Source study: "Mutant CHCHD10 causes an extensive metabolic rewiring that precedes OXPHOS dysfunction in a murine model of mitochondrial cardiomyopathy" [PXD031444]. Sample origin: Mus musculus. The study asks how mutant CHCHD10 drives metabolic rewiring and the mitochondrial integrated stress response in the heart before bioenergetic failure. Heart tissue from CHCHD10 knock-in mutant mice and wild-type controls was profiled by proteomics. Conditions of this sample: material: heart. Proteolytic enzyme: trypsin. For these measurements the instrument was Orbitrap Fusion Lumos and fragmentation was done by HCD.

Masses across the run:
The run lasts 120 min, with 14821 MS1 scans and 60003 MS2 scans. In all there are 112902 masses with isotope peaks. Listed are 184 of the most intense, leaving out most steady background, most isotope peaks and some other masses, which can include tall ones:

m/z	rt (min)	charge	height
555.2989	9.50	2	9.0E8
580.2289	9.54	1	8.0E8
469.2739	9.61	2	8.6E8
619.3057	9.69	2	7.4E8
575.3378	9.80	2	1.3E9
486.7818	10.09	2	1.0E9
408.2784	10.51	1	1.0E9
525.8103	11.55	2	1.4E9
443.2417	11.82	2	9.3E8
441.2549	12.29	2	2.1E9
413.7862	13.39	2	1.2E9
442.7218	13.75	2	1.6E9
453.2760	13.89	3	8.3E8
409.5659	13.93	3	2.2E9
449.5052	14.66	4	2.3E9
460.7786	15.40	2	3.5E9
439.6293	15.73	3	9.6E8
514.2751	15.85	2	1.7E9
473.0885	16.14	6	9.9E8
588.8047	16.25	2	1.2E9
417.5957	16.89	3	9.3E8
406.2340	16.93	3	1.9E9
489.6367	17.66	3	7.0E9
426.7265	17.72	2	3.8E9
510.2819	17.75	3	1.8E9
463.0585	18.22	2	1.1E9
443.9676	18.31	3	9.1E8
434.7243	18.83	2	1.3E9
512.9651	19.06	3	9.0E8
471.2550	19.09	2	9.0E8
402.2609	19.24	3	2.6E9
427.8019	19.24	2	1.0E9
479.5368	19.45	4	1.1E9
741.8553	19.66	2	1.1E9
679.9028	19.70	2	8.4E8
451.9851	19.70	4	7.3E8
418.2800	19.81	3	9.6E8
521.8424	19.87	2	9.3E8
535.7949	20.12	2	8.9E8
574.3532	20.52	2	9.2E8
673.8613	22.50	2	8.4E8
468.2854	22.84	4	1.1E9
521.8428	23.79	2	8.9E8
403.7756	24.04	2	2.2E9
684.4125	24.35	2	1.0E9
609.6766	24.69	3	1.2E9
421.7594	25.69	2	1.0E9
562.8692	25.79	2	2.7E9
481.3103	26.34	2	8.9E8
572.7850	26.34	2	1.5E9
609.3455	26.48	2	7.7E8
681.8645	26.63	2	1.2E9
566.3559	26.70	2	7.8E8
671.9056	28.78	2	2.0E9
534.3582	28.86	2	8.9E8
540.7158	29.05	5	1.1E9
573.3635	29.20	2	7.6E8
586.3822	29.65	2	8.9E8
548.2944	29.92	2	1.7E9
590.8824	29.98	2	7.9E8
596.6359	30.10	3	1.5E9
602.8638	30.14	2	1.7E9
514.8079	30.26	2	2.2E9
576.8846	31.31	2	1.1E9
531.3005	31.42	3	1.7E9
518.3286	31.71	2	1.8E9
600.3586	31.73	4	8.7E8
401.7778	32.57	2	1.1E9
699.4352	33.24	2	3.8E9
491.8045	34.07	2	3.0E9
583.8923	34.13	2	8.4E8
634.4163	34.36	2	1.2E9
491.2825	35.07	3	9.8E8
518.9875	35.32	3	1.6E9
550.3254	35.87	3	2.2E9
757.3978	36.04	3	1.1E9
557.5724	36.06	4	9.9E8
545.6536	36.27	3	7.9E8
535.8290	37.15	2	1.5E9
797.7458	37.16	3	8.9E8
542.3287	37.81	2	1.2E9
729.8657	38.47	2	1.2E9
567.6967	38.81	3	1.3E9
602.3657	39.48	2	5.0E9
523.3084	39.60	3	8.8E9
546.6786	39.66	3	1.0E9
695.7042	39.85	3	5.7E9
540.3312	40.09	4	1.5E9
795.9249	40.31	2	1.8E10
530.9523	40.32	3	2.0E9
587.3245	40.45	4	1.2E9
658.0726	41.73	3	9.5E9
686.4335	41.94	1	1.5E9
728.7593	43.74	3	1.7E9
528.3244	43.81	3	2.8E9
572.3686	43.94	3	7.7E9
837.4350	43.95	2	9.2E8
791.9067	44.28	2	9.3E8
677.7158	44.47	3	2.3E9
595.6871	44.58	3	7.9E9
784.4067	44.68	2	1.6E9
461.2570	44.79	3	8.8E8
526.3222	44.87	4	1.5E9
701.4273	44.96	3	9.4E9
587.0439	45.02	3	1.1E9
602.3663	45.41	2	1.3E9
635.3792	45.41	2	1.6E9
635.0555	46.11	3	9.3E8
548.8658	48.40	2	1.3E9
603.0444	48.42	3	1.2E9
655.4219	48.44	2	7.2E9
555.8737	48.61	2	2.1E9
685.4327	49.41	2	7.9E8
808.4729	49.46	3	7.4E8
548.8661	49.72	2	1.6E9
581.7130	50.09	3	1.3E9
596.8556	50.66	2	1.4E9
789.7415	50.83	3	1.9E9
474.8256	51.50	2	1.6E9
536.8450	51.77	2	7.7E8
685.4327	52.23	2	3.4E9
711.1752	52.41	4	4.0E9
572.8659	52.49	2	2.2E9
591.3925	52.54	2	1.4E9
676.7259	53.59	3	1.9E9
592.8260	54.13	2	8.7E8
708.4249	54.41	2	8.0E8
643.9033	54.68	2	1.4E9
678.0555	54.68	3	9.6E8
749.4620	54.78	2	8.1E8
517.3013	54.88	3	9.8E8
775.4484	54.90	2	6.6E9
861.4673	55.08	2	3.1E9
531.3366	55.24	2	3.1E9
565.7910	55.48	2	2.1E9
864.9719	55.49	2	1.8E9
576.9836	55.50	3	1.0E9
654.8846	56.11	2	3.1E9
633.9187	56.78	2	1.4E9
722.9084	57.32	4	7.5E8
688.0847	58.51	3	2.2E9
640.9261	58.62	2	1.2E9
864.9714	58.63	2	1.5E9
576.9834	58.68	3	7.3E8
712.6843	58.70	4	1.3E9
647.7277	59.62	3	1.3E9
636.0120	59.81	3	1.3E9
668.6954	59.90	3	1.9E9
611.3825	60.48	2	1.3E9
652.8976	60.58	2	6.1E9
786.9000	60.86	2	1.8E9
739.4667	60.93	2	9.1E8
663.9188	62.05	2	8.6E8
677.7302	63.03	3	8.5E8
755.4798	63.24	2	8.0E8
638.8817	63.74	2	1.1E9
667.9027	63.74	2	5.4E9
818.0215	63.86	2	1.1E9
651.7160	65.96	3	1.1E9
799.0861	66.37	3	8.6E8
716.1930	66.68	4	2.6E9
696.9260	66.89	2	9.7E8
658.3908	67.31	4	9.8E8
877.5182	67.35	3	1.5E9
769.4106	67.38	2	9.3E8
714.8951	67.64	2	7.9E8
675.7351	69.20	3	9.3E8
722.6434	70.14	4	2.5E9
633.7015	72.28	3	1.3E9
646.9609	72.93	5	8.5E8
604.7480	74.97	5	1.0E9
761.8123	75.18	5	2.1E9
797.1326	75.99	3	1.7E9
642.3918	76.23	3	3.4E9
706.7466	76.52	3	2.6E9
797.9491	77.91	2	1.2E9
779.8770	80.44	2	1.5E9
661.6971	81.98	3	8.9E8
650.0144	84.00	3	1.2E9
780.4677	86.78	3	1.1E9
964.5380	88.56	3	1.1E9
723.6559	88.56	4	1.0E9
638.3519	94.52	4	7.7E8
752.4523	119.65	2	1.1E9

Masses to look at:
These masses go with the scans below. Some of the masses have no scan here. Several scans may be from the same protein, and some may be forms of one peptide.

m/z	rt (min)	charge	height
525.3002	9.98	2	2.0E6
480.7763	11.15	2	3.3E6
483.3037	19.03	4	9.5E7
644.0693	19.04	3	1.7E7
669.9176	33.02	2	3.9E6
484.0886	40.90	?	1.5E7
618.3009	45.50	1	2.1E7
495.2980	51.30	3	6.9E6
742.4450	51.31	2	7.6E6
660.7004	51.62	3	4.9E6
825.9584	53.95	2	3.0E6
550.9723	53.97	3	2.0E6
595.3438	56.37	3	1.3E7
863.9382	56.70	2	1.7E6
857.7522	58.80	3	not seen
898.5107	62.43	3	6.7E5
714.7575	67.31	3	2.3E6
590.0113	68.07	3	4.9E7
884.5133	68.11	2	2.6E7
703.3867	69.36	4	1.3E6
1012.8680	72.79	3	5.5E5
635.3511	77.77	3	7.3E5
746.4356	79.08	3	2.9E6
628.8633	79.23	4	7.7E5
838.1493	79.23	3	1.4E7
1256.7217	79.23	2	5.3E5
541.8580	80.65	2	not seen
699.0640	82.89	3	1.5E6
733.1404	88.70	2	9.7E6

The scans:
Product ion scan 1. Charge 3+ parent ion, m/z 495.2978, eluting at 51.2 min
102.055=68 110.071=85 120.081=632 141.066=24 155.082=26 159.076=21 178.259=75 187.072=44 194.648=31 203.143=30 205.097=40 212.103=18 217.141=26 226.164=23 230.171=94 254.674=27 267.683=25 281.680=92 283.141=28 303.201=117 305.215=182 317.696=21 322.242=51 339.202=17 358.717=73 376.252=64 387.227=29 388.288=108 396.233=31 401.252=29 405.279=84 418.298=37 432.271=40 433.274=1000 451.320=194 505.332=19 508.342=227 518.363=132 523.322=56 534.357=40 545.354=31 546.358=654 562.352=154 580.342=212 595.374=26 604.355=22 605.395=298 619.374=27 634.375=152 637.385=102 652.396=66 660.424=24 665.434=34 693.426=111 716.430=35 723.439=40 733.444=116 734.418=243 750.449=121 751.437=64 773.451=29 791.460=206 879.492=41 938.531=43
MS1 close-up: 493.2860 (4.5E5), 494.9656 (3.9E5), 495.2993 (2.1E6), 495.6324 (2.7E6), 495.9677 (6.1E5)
Matched peaks: imm E (102.055), imm F (120.081), internal GPG (212.103), y1^2+ (226.164), y2^2+ (254.674), cleaved tag (305.215), b1 (376.252), y1 (451.320), y2 (508.342), b2 (523.322), b3 (580.342), y3-18 (619.374), y3 (637.385), y4-17 (733.444), b5 (734.418)
Best match: (tmtpro)-AFGPGIEGK(tmtpro)
ID confidence: 0.99
Not ruled out: none
Source protein: Filamin-B (Flnb, Q80X90)

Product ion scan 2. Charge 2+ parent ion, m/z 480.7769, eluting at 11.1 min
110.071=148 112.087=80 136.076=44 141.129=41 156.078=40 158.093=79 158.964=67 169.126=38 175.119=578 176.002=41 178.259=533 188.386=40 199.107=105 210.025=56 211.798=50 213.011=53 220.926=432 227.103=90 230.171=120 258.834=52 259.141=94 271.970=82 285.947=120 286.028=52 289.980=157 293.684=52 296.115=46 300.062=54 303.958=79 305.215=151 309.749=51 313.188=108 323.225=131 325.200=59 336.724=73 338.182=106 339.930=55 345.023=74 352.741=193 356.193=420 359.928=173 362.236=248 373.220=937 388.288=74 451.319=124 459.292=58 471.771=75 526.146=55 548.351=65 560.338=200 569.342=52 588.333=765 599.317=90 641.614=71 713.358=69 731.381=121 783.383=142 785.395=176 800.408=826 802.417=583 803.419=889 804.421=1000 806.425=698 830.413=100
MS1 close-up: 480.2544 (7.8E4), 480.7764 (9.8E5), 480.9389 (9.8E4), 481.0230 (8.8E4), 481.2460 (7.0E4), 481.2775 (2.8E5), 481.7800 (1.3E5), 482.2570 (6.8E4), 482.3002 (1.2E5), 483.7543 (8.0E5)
Matched peaks: no ion series assigned
Best match: no confident match

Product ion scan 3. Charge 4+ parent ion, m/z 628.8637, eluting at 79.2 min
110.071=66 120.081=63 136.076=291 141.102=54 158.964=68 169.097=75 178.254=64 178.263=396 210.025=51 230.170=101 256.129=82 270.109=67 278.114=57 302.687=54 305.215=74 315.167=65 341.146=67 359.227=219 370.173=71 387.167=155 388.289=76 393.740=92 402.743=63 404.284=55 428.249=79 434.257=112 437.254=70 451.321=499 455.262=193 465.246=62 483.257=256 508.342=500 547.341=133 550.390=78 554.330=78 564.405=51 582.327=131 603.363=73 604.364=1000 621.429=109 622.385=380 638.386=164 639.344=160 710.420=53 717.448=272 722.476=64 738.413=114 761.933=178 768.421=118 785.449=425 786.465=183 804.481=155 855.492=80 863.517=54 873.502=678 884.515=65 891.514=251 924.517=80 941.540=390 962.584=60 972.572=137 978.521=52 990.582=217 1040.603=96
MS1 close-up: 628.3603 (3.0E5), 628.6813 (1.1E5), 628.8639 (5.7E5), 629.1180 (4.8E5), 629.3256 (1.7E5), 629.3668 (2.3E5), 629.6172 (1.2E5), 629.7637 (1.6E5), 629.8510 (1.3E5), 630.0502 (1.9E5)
Matched peaks: imm Y (136.076), internal PA-28 (141.102), internal PA (169.097), internal PAS (256.129), internal YN (278.114), cleaved tag (305.215), internal SGGL (315.167), internal PASGG (370.173), b1 (434.257), y1 (451.321), internal PASGGL (483.257), y2 (508.342), b2 (547.341), b3 (604.364), y3 (622.385), b4 (717.448), y13^2+ (761.933), y4-17 (768.421), y4 (785.449), b5-18 (786.465), b5 (804.481), a6 (863.517), b6-18 (873.502), y5 (884.515), b6 (891.514), y6-17 (924.517), y6 (941.540), a7 (962.584), b7-18 (972.572), b7 (990.582), y7 (1040.603)
Best match: (tmtpro)-ELGLSSVPASGGLVGVYNGK(tmtpro)
ID confidence: 0.99
Not ruled out: none
Source protein: Prenylcysteine oxidase 1 (Pcyox1, Q9CQF9)

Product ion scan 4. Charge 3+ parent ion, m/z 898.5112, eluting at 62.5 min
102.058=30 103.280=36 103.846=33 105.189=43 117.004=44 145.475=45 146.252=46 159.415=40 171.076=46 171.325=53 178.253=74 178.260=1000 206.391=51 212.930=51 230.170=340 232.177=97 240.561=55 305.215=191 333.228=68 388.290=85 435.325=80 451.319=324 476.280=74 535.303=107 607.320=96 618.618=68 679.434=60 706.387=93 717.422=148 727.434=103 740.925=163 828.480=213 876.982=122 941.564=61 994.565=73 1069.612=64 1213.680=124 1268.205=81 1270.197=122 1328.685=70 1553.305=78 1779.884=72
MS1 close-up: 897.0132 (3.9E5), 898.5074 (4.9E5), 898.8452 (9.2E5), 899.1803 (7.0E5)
Matched peaks: cleaved tag (305.215), y1 (451.319), b2 (476.280), b3 (607.320), b4 (706.387), y3 (727.434), b8^2+ (740.925), y4 (828.480), b11^2+ (876.982), y5 (941.564), y12^2+ (994.565), y6 (1069.612), y8 (1213.680)
Best match: (tmtpro)-GNMVK(tmtpro)LNDGSQITFEK(tmtpro)
ID confidence: 0.99
Not ruled out: none
Source protein: Apoptosis-inducing factor 1, mitochondrial (Aifm1, Q9Z0X1)

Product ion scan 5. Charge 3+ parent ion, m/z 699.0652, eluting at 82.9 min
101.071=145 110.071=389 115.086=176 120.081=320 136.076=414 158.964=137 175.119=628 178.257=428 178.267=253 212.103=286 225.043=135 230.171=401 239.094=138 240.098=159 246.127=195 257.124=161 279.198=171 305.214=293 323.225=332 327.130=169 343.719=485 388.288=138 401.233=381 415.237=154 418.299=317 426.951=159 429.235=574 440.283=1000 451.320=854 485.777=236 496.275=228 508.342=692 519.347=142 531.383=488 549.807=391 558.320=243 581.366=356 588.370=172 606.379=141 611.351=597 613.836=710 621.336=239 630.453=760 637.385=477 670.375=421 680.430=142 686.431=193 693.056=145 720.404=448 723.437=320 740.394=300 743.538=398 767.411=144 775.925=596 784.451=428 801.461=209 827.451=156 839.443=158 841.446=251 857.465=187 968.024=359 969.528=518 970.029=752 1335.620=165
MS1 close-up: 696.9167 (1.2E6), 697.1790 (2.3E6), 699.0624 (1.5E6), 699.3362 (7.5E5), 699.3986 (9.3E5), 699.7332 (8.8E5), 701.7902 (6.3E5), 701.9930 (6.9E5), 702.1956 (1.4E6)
Matched peaks: imm Y (136.076), y1 (175.119), y4^2+ (279.198), cleaved tag (305.214), y5^2+ (343.719), y6^2+ (401.233), b1 (418.299), b2 (531.383), b3 (630.453), y5 (686.431), parent-18^3+ (693.056), b4 (743.538), y6 (801.461), y14^2+ (839.443), y11-17 (1335.620)
Best match: (tmtpro)-LLVLYSGEDDELLRR
ID confidence: 0.99
Not ruled out: none
Source protein: Protein unc-45 homolog A (Unc45a, Q99KD5)

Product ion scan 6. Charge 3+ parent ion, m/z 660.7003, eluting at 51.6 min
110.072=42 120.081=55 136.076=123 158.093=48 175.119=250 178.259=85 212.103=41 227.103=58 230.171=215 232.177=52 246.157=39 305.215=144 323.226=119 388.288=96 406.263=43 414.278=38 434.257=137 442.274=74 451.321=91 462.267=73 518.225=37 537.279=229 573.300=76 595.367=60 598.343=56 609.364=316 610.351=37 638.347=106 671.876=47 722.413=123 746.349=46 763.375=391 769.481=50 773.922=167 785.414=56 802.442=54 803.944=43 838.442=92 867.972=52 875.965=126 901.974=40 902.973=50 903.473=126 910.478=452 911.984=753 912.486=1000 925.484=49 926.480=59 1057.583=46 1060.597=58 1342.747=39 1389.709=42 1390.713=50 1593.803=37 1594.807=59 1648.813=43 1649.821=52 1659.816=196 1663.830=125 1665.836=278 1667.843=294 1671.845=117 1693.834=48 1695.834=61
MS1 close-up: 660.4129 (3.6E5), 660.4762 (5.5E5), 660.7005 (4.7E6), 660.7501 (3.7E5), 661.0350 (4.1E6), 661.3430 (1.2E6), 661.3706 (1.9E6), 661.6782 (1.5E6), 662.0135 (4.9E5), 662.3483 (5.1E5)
Matched peaks: imm F (120.081), imm Y (136.076), y1-17 (158.093), y1 (175.119), y2 (246.157), cleaved tag (305.215), a1 (406.263), b1 (434.257), internal PEYQ (518.225), y4 (537.279), y7^2+ (598.343), b5^2+ (609.364), a3 (610.351), b3 (638.347), y8^2+ (671.876), b7^2+ (722.413), y6-17 (746.349), y6 (763.375), y10^2+ (773.922), b4 (785.414), b8^2+ (803.944), b9^2+ (867.972), y8 (1342.747)
Best match: (tmtpro)-EGFFK(tmtpro)PEYQAR
ID confidence: 0.99
Not ruled out: none
Source protein: Valine--tRNA ligase, mitochondrial (Vars2, Q3U2A8)

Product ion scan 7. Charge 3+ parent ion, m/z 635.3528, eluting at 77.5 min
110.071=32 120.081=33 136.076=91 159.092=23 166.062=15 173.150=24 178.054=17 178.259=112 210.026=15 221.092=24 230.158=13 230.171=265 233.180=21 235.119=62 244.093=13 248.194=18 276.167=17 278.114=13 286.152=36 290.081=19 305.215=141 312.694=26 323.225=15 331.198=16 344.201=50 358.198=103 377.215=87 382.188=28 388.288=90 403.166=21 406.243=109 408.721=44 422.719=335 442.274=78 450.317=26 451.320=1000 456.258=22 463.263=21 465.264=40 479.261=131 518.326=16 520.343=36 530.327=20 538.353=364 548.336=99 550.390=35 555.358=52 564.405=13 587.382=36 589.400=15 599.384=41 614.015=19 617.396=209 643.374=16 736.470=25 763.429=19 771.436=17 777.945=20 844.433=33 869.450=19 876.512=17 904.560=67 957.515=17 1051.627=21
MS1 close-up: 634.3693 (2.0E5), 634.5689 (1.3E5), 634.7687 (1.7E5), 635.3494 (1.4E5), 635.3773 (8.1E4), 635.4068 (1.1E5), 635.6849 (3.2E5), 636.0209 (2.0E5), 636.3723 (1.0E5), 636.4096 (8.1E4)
Matched peaks: imm H (110.071), imm F (120.081), imm Y (136.076), imm W (159.092), b2 (221.092), internal GGE (244.093), b3 (278.114), cleaved tag (305.215), internal PHF (382.188), y1 (451.320), y2 (550.390), y8^2+ (643.374), y3 (736.470), y5 (904.560), y6 (1051.627)
Best match: YGGELVPHFPAWVK(tmtpro)
ID confidence: 0.99
Not ruled out: none
Source protein: Filamin-B (Flnb, Q80X90)

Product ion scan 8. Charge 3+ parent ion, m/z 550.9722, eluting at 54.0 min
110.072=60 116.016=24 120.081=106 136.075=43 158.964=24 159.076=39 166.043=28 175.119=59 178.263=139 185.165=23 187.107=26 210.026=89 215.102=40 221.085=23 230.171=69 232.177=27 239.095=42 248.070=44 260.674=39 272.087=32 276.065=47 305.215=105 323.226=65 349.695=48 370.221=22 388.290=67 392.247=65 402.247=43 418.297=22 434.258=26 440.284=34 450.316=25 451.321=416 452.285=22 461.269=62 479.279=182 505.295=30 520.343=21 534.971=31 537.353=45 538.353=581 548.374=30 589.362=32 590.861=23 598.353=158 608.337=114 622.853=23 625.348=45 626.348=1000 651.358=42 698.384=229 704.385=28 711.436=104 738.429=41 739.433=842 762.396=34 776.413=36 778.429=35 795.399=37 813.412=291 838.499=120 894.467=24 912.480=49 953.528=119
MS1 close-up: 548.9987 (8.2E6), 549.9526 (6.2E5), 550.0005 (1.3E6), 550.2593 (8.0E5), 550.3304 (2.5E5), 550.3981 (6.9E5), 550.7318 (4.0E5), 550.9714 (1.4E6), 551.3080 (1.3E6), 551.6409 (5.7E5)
Matched peaks: imm F (120.081), internal VD-28 (187.107), internal VD (215.102), internal C(cam)S (248.070), y2-18^2+ (260.674), internal DC(cam) (276.065), cleaved tag (305.215), y3^2+ (349.695), b1 (392.247), y1 (451.321), b2-18 (461.269), b2 (479.279), y2-18 (520.343), y2 (538.353), a3 (598.353), b3-18 (608.337), b3 (626.348), y3 (698.384), a4 (711.436), b4 (739.433), y4-18 (795.399), y4 (813.412), b5 (838.499), y5-18 (894.467), y5 (912.480), b6 (953.528)
Best match: (tmtpro)-SSFLVDC(cam)SK(tmtpro)
ID confidence: 0.99
Not ruled out: none
Source protein: Filamin-B (Flnb, Q80X90)

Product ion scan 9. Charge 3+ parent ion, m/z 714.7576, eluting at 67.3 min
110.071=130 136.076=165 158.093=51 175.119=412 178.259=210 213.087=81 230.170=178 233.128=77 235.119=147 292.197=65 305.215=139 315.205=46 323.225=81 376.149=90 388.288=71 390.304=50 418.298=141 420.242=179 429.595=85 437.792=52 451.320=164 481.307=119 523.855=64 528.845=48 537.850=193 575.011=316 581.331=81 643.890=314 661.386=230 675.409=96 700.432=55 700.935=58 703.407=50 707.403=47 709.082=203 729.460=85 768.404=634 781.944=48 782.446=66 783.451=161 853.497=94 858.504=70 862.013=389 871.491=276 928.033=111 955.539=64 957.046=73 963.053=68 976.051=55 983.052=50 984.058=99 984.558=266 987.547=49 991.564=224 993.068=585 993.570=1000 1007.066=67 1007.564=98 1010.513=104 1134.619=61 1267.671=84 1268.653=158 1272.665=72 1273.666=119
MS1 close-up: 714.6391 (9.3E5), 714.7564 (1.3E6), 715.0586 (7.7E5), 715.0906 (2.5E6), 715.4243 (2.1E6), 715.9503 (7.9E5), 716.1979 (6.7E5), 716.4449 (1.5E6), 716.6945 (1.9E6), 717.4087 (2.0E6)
Matched peaks: y1-17 (158.093), y1 (175.119), cleaved tag (305.215), b1 (420.242), y11^3+ (575.011), b6^2+ (707.403), parent-17^3+ (709.082), y6 (729.460), y11-17^2+ (853.497), y7 (858.504), y11^2+ (862.013), b9^2+ (871.491), b10^2+ (928.033), y8 (987.547), y9 (1134.619)
Best match: (tmtpro)-DK(tmtpro)RFEELTNLIR
ID confidence: 0.99
Not ruled out: none
Source protein: Eukaryotic translation initiation factor 3 subunit C (Eif3c, Q8R1B4)

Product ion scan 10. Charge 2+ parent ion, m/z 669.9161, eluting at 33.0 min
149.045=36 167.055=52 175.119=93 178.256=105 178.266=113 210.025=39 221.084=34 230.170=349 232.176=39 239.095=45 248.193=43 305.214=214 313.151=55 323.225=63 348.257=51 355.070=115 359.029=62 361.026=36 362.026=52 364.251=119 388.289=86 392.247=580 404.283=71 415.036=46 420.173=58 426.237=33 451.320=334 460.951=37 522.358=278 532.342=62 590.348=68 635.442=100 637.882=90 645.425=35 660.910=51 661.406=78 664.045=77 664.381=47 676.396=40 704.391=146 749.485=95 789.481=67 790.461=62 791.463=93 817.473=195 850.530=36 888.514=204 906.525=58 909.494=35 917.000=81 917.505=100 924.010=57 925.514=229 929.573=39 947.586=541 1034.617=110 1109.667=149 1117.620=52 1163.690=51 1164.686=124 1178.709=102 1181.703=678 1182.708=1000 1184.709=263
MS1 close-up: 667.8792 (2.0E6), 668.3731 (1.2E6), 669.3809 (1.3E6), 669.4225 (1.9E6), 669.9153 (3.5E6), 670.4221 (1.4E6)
Matched peaks: cleaved tag (305.214), internal PTN (313.151), a1 (364.251), b1 (392.247), internal PTNL (426.237), y1 (451.320), y2 (522.358), b3 (590.348), y3 (635.442), parent-18^2+ (660.910), parent-17^2+ (661.406), a4 (676.396), b4 (704.391), y4 (749.485), a5 (789.481), b5 (817.473), y5 (850.530), b6 (888.514), y6-18 (929.573), y6 (947.586)
Best match: (tmtpro)-SPTNLAK(tmtpro)
ID confidence: 0.99
Not ruled out: none
Source protein: Gag-Pol polyprotein (gag-pro-pol, G4V4Z1)

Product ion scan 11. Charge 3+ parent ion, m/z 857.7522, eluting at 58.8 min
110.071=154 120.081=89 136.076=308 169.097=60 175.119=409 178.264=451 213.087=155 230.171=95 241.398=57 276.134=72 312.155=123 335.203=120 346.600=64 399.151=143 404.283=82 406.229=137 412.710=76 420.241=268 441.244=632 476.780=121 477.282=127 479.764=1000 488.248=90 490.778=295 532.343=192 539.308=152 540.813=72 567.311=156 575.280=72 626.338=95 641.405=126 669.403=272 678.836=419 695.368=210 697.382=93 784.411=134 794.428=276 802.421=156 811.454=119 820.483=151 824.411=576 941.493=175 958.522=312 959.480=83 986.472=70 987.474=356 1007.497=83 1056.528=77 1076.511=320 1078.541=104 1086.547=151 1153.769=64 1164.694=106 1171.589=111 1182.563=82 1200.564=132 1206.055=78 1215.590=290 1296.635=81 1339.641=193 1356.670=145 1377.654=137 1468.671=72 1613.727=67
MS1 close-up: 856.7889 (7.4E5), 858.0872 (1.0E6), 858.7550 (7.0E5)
Matched peaks: imm F (120.081), imm Y (136.076), internal PA (169.097), y1 (175.119), internal FQ (276.134), internal PGED (399.151), y7^2+ (406.229), b1 (420.241), y8^2+ (479.764), b2 (567.311), y5-17 (626.338), y12^2+ (678.836), b3 (695.368), y7-17 (794.428), y7 (811.454), b4 (824.411), y8-17 (941.493), y8 (958.522), a5 (959.480), b5 (987.474), y9-17 (1056.528), y18^2+ (1076.511), b6 (1086.547), b7 (1215.590), y12-17 (1339.641), y12 (1356.670), y13-17 (1468.671), b11 (1613.727)
Best match: (tmtpro)-DFQEYVEPGEDFPASPQRR
ID confidence: 0.99
Not ruled out: none
Source protein: Cytoplasmic dynein 1 light intermediate chain 1 (Dync1li1, Q8R1Q8)

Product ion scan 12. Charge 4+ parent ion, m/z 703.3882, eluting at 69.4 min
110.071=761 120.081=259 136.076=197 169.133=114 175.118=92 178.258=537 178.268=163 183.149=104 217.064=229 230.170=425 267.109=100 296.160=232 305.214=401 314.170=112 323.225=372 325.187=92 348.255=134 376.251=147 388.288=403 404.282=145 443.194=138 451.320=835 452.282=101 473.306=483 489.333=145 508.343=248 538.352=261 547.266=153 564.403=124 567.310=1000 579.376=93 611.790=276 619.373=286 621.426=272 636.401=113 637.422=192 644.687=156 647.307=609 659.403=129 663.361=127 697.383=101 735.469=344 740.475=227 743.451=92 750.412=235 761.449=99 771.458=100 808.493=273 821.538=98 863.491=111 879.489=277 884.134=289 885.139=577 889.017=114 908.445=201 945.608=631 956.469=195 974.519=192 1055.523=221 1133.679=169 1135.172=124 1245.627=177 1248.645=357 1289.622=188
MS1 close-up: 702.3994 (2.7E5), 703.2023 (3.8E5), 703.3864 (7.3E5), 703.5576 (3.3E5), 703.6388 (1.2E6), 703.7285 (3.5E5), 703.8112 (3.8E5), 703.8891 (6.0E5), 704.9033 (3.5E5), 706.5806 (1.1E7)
Matched peaks: imm F (120.081), cleaved tag (305.214), a1 (348.255), b1 (376.251), y1 (451.320), b2 (489.333), y2 (508.343), b3 (636.401), y11^3+ (644.687), b8-17^2+ (761.449), b5 (879.489)
Best match: (tmtpro)-ALFQDVQK(tmtpro)PSQDEWGK(tmtpro) with a sodium ion in place of a proton (+21.982 Da) (unlocalised)
ID confidence: 0.40
Not ruled out: none
Source protein: Ferritin light chain 1 (Ftl1, P29391), if the peptide is right

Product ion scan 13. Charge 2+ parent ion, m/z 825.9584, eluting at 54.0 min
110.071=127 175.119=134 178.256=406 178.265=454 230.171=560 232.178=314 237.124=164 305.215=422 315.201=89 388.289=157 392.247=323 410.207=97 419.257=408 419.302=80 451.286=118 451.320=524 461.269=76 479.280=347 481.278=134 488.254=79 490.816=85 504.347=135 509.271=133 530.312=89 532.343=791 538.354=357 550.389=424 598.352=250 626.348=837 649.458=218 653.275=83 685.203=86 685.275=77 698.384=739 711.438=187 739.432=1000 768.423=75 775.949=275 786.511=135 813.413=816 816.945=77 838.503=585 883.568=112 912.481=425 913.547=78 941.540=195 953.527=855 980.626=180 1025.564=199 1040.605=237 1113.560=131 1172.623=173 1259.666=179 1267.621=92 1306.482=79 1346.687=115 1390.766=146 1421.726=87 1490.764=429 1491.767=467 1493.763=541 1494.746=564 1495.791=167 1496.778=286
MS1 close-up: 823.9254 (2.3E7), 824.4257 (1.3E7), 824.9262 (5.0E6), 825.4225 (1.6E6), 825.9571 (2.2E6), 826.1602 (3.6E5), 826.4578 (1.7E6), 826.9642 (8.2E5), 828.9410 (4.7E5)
The same neutral mass as scan 8, in a different charge state and at about the same time. The peaks in common include that scan's b4, b5, b6, y1, y2, y3, y4 and y5.
Matched peaks: cleaved tag (305.215), b1 (392.247), a2 (451.286), y1 (451.320), b2-18 (461.269), b2 (479.280), y2 (538.354), a3 (598.352), b3 (626.348), y3 (698.384), a4 (711.438), b4 (739.432), y4 (813.413), parent-18^2+ (816.945), b5 (838.503), y5 (912.481), b6 (953.527), y6 (1025.564), b7 (1113.560), y7 (1172.623), y8 (1259.666)
Best match: (tmtpro)-SSFLVDC(cam)SK(tmtpro)
ID confidence: 0.99
Not ruled out: none
Source protein: Filamin-B (Flnb, Q80X90)

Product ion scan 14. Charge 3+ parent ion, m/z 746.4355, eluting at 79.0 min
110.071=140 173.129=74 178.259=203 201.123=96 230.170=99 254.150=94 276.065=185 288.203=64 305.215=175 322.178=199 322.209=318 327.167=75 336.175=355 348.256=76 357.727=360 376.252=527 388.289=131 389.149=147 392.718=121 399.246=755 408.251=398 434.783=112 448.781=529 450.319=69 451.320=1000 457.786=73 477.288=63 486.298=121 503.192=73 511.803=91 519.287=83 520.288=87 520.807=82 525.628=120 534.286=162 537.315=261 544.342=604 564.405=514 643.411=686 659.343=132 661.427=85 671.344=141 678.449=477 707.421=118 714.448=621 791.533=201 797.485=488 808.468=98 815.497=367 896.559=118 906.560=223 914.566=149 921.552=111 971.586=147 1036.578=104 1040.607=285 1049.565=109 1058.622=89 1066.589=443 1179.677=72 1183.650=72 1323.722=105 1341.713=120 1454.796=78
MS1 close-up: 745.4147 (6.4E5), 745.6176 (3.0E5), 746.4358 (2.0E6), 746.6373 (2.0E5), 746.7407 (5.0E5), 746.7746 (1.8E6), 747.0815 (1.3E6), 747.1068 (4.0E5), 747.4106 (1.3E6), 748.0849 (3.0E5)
Matched peaks: internal TV-28 (173.129), internal TV (201.123), internal C(cam)D (276.065), cleaved tag (305.215), a1 (348.256), b1 (376.252), internal IC(cam)D (389.149), y1 (451.320), internal C(cam)DLN (503.192), b3 (544.342), y2 (564.405), b4 (643.411), y3-17 (661.427), y3 (678.449), b5 (714.448), y4 (791.533), b6-18 (797.485), b6 (815.497), b7-18 (896.559), y5 (906.560), b7 (914.566), b8 (971.586), b9-18 (1040.607), y6-17 (1049.565), b9 (1058.622), y6 (1066.589), y7 (1179.677), y9 (1323.722)
Best match: (tmtpro)-APAVATVGSIC(cam)DLNLK(tmtpro)
ID confidence: 0.99
Not ruled out: none
Source protein: Filamin-B (Flnb, Q80X90)
Another precursor seems to contribute: (tmtpro)-DNHLLGTFDLTGIPPAPR (3+), giving b2 (534.286), y5 (537.315), b3 (671.344), y7 (707.421), y8 (808.468), y9 (921.552), y10 (1036.578), y11 (1183.650), y13 (1341.713), y14 (1454.796)

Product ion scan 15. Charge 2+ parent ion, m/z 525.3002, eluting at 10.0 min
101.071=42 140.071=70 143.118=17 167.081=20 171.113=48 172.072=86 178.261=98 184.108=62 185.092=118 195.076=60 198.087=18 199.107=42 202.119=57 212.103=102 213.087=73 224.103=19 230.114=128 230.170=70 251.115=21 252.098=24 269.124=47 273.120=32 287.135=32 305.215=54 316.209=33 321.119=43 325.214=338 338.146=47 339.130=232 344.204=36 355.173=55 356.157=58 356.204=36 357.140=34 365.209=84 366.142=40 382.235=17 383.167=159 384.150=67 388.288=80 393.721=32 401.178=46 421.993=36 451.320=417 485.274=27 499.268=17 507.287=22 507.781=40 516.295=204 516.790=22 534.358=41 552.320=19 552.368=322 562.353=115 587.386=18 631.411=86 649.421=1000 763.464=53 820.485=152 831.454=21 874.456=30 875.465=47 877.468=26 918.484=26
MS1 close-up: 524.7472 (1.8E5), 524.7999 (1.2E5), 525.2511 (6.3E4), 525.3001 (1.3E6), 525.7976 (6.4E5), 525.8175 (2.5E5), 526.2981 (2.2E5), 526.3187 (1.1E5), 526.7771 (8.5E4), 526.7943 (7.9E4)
Matched peaks: a1 (101.071), internal PT-28 (171.113), internal GN (172.072), internal PT (199.107), a2 (202.119), b2-18 (212.103), b2-17 (213.087), b2 (230.114), b3-18 (269.124), internal TGN (273.120), b3 (287.135), cleaved tag (305.215), y4^2+ (382.235), b4-18 (383.167), b4-17 (384.150), b4 (401.178), y1 (451.320), parent-18^2+ (516.295), parent-17^2+ (516.790), y2-18 (534.358), y2 (552.368), y3-18 (631.411), y3 (649.421), y4 (763.464), y5 (820.485)
Best match: QTGNPTK(tmtpro)
ID confidence: 0.98
Not ruled out: none
Source protein: Prenylcysteine oxidase 1 (Pcyox1, Q9CQF9)

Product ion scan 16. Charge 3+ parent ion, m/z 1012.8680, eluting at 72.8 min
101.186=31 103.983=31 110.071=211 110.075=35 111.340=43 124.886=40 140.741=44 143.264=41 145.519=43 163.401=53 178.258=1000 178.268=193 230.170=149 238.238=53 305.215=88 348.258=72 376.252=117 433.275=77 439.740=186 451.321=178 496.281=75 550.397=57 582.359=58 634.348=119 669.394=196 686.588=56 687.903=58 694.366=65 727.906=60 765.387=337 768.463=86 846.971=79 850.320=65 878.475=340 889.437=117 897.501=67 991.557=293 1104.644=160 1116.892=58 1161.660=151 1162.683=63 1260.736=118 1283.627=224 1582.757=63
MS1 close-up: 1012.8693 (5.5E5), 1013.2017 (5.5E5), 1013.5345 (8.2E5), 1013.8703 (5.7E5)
Matched peaks: imm H (110.071), cleaved tag (305.215), a1 (348.258), b1 (376.252), b2 (433.275), y1 (451.321), y2 (582.359), b4 (634.348), y3 (669.394), b12^2+ (727.906), b5 (765.387), y4 (768.463), b6 (878.475), y5 (897.501), b7 (991.557), b8 (1104.644), b9 (1161.660), b10 (1260.736), y8 (1283.627), y11 (1582.757)
Best match: (tmtpro)-AGSNMLLIGVHGPTTPC(cam)EEVSMK(tmtpro)
ID confidence: 0.99
Not ruled out: none
Source protein: Filamin-B (Flnb, Q80X90)

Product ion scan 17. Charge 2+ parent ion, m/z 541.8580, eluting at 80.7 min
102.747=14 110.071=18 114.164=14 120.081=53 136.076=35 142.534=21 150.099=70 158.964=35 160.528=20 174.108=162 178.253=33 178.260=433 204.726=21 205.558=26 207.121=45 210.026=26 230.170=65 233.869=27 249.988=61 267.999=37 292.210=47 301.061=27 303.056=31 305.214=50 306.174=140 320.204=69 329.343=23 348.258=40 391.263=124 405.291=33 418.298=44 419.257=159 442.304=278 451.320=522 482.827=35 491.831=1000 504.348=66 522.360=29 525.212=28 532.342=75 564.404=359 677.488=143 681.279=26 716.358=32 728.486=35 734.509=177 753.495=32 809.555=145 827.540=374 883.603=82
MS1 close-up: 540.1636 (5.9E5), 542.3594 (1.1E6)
Matched peaks: no ion series assigned
Best match: unidentified

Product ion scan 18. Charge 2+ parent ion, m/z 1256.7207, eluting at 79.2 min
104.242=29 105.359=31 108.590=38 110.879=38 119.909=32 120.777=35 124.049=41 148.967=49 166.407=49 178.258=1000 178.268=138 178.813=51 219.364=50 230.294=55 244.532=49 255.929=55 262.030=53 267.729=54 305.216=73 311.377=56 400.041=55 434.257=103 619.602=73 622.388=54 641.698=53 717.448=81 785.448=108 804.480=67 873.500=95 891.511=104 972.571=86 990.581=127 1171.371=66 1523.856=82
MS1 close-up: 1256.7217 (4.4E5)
Same neutral mass as scan 3, at another charge and at about the same time. The peaks in common include scan 3's b1, b4, b5, b6, b7, y3 and y4.
Matched peaks: cleaved tag (305.216), b1 (434.257), y3 (622.388), b4 (717.448), y4 (785.448), b5 (804.480), b6-18 (873.500), b6 (891.511), b7-18 (972.571), b7 (990.581)
Best match: (tmtpro)-ELGLSSVPASGGLVGVYNGK(tmtpro)
ID confidence: 0.90
Not ruled out: none
Source protein: Prenylcysteine oxidase 1 (Pcyox1, Q9CQF9)

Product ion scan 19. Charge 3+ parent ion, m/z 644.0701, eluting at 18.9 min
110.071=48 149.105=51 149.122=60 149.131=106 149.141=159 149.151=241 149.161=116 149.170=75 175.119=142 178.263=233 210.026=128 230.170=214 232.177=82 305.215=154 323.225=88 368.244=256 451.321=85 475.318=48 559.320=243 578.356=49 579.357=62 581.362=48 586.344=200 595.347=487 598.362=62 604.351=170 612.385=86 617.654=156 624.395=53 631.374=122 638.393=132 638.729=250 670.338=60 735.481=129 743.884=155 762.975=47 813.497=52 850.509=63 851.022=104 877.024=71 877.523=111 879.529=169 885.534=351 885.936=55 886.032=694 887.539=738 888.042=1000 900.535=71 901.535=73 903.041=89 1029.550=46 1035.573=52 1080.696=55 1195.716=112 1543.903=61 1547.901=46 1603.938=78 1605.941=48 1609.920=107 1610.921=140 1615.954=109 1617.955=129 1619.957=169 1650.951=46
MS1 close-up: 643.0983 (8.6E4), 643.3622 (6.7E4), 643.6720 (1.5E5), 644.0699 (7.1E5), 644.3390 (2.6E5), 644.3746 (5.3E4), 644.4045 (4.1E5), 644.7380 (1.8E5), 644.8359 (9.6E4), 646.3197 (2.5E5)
Matched peaks: y1 (175.119), cleaved tag (305.215), y3^2+ (368.244), b5^2+ (598.362), parent-17^3+ (638.393), parent-17^3+ isotope (638.729), y3 (735.481), y7^2+ (762.975), y4 (850.509), b4 (1080.696), b5 (1195.716)
Best match: (tmtpro)-TIK(tmtpro)EDQK(tmtpro)R
ID confidence: 0.90
Not ruled out: none
Source protein: Apoptosis-inducing factor 1, mitochondrial (Aifm1, Q9Z0X1)

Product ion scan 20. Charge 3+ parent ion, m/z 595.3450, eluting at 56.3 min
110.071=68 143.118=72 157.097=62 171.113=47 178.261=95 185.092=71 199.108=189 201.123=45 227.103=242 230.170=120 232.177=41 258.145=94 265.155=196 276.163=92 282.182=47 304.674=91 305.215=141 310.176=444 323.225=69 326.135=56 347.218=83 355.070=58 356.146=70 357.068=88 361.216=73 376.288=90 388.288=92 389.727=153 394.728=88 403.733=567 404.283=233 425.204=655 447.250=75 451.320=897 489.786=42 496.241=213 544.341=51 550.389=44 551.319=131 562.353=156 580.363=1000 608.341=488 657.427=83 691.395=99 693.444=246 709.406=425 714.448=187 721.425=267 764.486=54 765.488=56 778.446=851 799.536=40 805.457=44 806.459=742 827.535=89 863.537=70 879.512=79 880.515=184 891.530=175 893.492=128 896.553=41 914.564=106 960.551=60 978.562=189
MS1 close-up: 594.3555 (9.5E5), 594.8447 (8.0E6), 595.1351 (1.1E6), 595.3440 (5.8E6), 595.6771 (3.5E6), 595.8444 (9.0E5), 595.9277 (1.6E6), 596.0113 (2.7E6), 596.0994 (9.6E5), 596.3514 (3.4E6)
Matched peaks: internal GL-28 (143.118), internal SP-28 (157.097), internal GL (171.113), internal SP (185.092), internal PE-28 (199.108), internal LS (201.123), internal PE (227.103), internal GLS (258.145), cleaved tag (305.215), internal PEE (356.146), a1 (376.288), y4-18^2+ (394.728), y4^2+ (403.733), b1 (404.283), y5^2+ (447.250), y1 (451.320), b3-64 (544.341), b2 (551.319), y2-18 (562.353), y2 (580.363), b3 (608.341), b4-64 (657.427), y3-18 (691.395), y3 (709.406), b5-64 (714.448), b4 (721.425), b5 (778.446), y4 (806.459), b6-64 (827.535), a6 (863.537), b6 (891.530), y5 (893.492), b7-64 (914.564), b7-18 (960.551), b7 (978.562)
Best match: (tmtpro)-VM(ox)GLGLSPEEK(tmtpro)
ID confidence: 0.99
Not ruled out: none
Source protein: Apoptosis-inducing factor 1, mitochondrial (Aifm1, Q9Z0X1)

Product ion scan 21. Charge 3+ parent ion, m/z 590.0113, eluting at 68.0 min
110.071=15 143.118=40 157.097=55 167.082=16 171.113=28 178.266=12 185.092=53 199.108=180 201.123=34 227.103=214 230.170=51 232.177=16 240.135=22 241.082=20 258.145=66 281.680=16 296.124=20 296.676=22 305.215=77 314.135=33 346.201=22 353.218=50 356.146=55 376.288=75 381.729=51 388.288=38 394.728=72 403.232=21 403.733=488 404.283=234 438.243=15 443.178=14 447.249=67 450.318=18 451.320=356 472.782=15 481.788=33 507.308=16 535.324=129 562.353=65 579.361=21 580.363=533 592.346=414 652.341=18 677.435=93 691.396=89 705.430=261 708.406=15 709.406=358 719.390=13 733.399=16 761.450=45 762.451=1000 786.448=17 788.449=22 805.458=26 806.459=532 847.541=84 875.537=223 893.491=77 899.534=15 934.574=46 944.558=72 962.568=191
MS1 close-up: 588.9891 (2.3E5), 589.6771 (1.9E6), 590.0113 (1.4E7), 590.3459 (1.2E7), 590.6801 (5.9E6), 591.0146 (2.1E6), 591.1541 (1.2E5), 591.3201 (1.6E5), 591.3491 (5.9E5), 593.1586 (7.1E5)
Relative to scan 20, this peptide measures about 16.00 Da lighter. Recurring here: scan 20's b1, y1, y2, y3, y4, y4^2+, y5 and y5^2+. Moved by the same mass: that scan's b2 to 535.324, b3 to 592.346, b4 to 705.430, b5 to 762.451, b6 to 875.537.
Matched peaks: internal GL-28 (143.118), internal SP-28 (157.097), internal SP-18 (167.082), internal GL (171.113), internal SP (185.092), internal PE-28 (199.108), internal LS (201.123), internal PE (227.103), internal GLS-18 (240.135), internal GLS (258.145), y2-18^2+ (281.680), internal SPE-18 (296.124), cleaved tag (305.215), internal SPE (314.135), y3-18^2+ (346.201), internal PEE (356.146), a1 (376.288), y4-18^2+ (394.728), y4^2+ (403.733), b1 (404.283), y5-18^2+ (438.243), internal SPEE (443.178), y5^2+ (447.249), y1 (451.320), b2 (535.324), y2-18 (562.353), y2 (580.363), b3 (592.346), a4 (677.435), y3-18 (691.396), b4 (705.430), y3 (709.406), b5 (762.451), y4-18 (788.449), y4 (806.459), a6 (847.541), b6 (875.537), y5 (893.491), a7 (934.574), b7-18 (944.558), b7 (962.568)
Best match: (tmtpro)-VMGLGLSPEEK(tmtpro)
ID confidence: 0.99
Not ruled out: none
Source protein: Apoptosis-inducing factor 1, mitochondrial (Aifm1, Q9Z0X1)

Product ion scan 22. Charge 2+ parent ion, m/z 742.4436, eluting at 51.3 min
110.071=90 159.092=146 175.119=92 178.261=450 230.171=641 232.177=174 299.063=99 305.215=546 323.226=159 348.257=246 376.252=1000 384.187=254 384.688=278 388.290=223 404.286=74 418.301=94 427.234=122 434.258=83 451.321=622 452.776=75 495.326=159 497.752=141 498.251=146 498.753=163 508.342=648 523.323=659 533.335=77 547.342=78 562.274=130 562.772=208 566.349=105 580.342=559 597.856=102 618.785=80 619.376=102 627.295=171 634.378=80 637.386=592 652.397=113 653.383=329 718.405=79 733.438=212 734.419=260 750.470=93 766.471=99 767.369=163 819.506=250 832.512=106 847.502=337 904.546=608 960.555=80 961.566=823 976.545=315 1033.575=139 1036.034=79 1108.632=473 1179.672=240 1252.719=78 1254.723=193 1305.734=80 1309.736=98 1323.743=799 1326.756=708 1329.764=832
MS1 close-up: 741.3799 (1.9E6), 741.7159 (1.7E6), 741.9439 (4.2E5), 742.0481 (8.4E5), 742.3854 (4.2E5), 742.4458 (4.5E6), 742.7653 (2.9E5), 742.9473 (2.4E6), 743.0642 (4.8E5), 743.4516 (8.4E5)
Same neutral mass as scan 1, at another charge and at about the same time. Recurring here: that scan's b1, b2, b3, b5, y1, y2 and y3.
Matched peaks: cleaved tag (305.215), a1 (348.257), b1 (376.252), y1 (451.321), y6^2+ (452.776), a2 (495.326), y2 (508.342), b2 (523.323), b3 (580.342), y3-18 (619.376), y3 (637.386), parent-18^2+ (733.438), b5 (734.419), y4 (750.470), a6 (819.506), b6 (847.502), y6 (904.546), y7 (961.566), b7 (976.545), b8 (1033.575), y8 (1108.632)
Best match: (tmtpro)-AFGPGIEGK(tmtpro)
ID confidence: 0.99
Not ruled out: none
Source protein: Filamin-B (Flnb, Q80X90)

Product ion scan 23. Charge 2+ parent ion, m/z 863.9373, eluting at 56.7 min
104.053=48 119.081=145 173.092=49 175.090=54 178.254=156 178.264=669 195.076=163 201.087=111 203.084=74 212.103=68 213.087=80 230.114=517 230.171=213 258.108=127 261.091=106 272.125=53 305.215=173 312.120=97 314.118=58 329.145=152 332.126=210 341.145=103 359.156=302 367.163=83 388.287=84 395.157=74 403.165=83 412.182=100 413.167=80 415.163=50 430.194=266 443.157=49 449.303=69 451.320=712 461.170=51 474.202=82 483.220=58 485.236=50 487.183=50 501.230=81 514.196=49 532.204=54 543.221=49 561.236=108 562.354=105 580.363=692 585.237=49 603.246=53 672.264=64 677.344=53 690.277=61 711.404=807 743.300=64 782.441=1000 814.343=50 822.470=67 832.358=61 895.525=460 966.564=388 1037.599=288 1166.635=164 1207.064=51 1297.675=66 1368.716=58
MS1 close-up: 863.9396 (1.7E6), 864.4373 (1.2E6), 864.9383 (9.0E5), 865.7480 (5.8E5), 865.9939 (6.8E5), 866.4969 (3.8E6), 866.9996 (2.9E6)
Matched peaks: imm M (104.053), internal EA-28 (173.092), internal AM-28 (175.090), internal EA (201.087), internal AM (203.084), b2-18 (212.103), b2-17 (213.087), b2 (230.114), internal QE (258.108), internal ME (261.091), internal EAA (272.125), cleaved tag (305.215), internal EAM-18 (314.118), internal QEA (329.145), internal EAM (332.126), b3-18 (341.145), b3 (359.156), internal AMEA (403.165), b4-18 (412.182), b4-17 (413.167), b4 (430.194), y1 (451.320), internal EAME (461.170), b5-18 (543.221), b5 (561.236), y2-18 (562.354), y2 (580.363), b6-18 (672.264), b6 (690.277), y3 (711.404), b7-18 (743.300), y4 (782.441), b8-18 (814.343), b8 (832.358), y5 (895.525), y6 (966.564), y7 (1037.599), y8 (1166.635), y9 (1297.675), y10 (1368.716)
Best match: TQEAMEAALAMEK(tmtpro)
ID confidence: 0.99
Not ruled out: none
Source protein: Ferritin light chain 1 (Ftl1, P29391)

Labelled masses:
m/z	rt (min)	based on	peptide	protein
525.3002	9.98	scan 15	QTGNPTK(tmtpro)	Pcyox1
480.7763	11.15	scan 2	unknown	-
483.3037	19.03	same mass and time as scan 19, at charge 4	(tmtpro)-TIK(tmtpro)EDQK(tmtpro)R	Aifm1
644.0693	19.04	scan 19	(tmtpro)-TIK(tmtpro)EDQK(tmtpro)R	Aifm1
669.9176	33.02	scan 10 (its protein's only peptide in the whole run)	(tmtpro)-SPTNLAK(tmtpro)	gag-pro-pol (rests on one peptide)
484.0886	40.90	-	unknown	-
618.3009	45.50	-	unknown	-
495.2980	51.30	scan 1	(tmtpro)-AFGPGIEGK(tmtpro)	Flnb
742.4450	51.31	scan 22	(tmtpro)-AFGPGIEGK(tmtpro)	Flnb
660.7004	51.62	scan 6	(tmtpro)-EGFFK(tmtpro)PEYQAR	Vars2
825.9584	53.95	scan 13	(tmtpro)-SSFLVDC(cam)SK(tmtpro)	Flnb
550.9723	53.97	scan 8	(tmtpro)-SSFLVDC(cam)SK(tmtpro)	Flnb
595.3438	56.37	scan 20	(tmtpro)-VM(ox)GLGLSPEEK(tmtpro)	Aifm1
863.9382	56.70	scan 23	TQEAMEAALAMEK(tmtpro)	Ftl1
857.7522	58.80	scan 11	(tmtpro)-DFQEYVEPGEDFPASPQRR	Dync1li1
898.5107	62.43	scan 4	(tmtpro)-GNMVK(tmtpro)LNDGSQITFEK(tmtpro)	Aifm1
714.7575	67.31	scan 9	(tmtpro)-DK(tmtpro)RFEELTNLIR	Eif3c
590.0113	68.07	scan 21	(tmtpro)-VMGLGLSPEEK(tmtpro)	Aifm1
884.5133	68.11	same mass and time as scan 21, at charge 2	(tmtpro)-VMGLGLSPEEK(tmtpro)	Aifm1
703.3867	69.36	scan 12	(tmtpro)-ALFQDVQK(tmtpro)PSQDEWGK(tmtpro) with a sodium ion in place of a proton (+21.982 Da) (unlocalised) (only a guess)	Ftl1, if the peptide is right
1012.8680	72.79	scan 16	(tmtpro)-AGSNMLLIGVHGPTTPC(cam)EEVSMK(tmtpro)	Flnb
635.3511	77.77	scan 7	YGGELVPHFPAWVK(tmtpro)	Flnb
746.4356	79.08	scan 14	(tmtpro)-APAVATVGSIC(cam)DLNLK(tmtpro)	Flnb
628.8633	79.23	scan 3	(tmtpro)-ELGLSSVPASGGLVGVYNGK(tmtpro)	Pcyox1
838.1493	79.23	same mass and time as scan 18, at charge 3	(tmtpro)-ELGLSSVPASGGLVGVYNGK(tmtpro)	Pcyox1
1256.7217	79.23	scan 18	(tmtpro)-ELGLSSVPASGGLVGVYNGK(tmtpro)	Pcyox1
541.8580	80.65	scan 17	unknown	-
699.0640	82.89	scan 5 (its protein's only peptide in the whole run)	(tmtpro)-LLVLYSGEDDELLRR	Unc45a (rests on one peptide)
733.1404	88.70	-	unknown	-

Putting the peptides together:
- Scans 1, 7, 8, 13, 14, 16 and 22: 5 peptides of Filamin-B (Flnb, Q80X90). These scans cover residues 1208-1221, 1233-1241, 2105-2120 and 2531-2562 of its 2602 residues.
- Scans 3, 15 and 18: 2 peptides of Prenylcysteine oxidase 1 (Pcyox1, Q9CQF9). These scans cover residues 105-124 and 285-291 of its 505 residues.
- Scans 4, 19, 20 and 21: 3 peptides of Apoptosis-inducing factor 1, mitochondrial (Aifm1, Q9Z0X1). These scans cover residues 86-93, 98-108 and 239-254 of its 612 residues.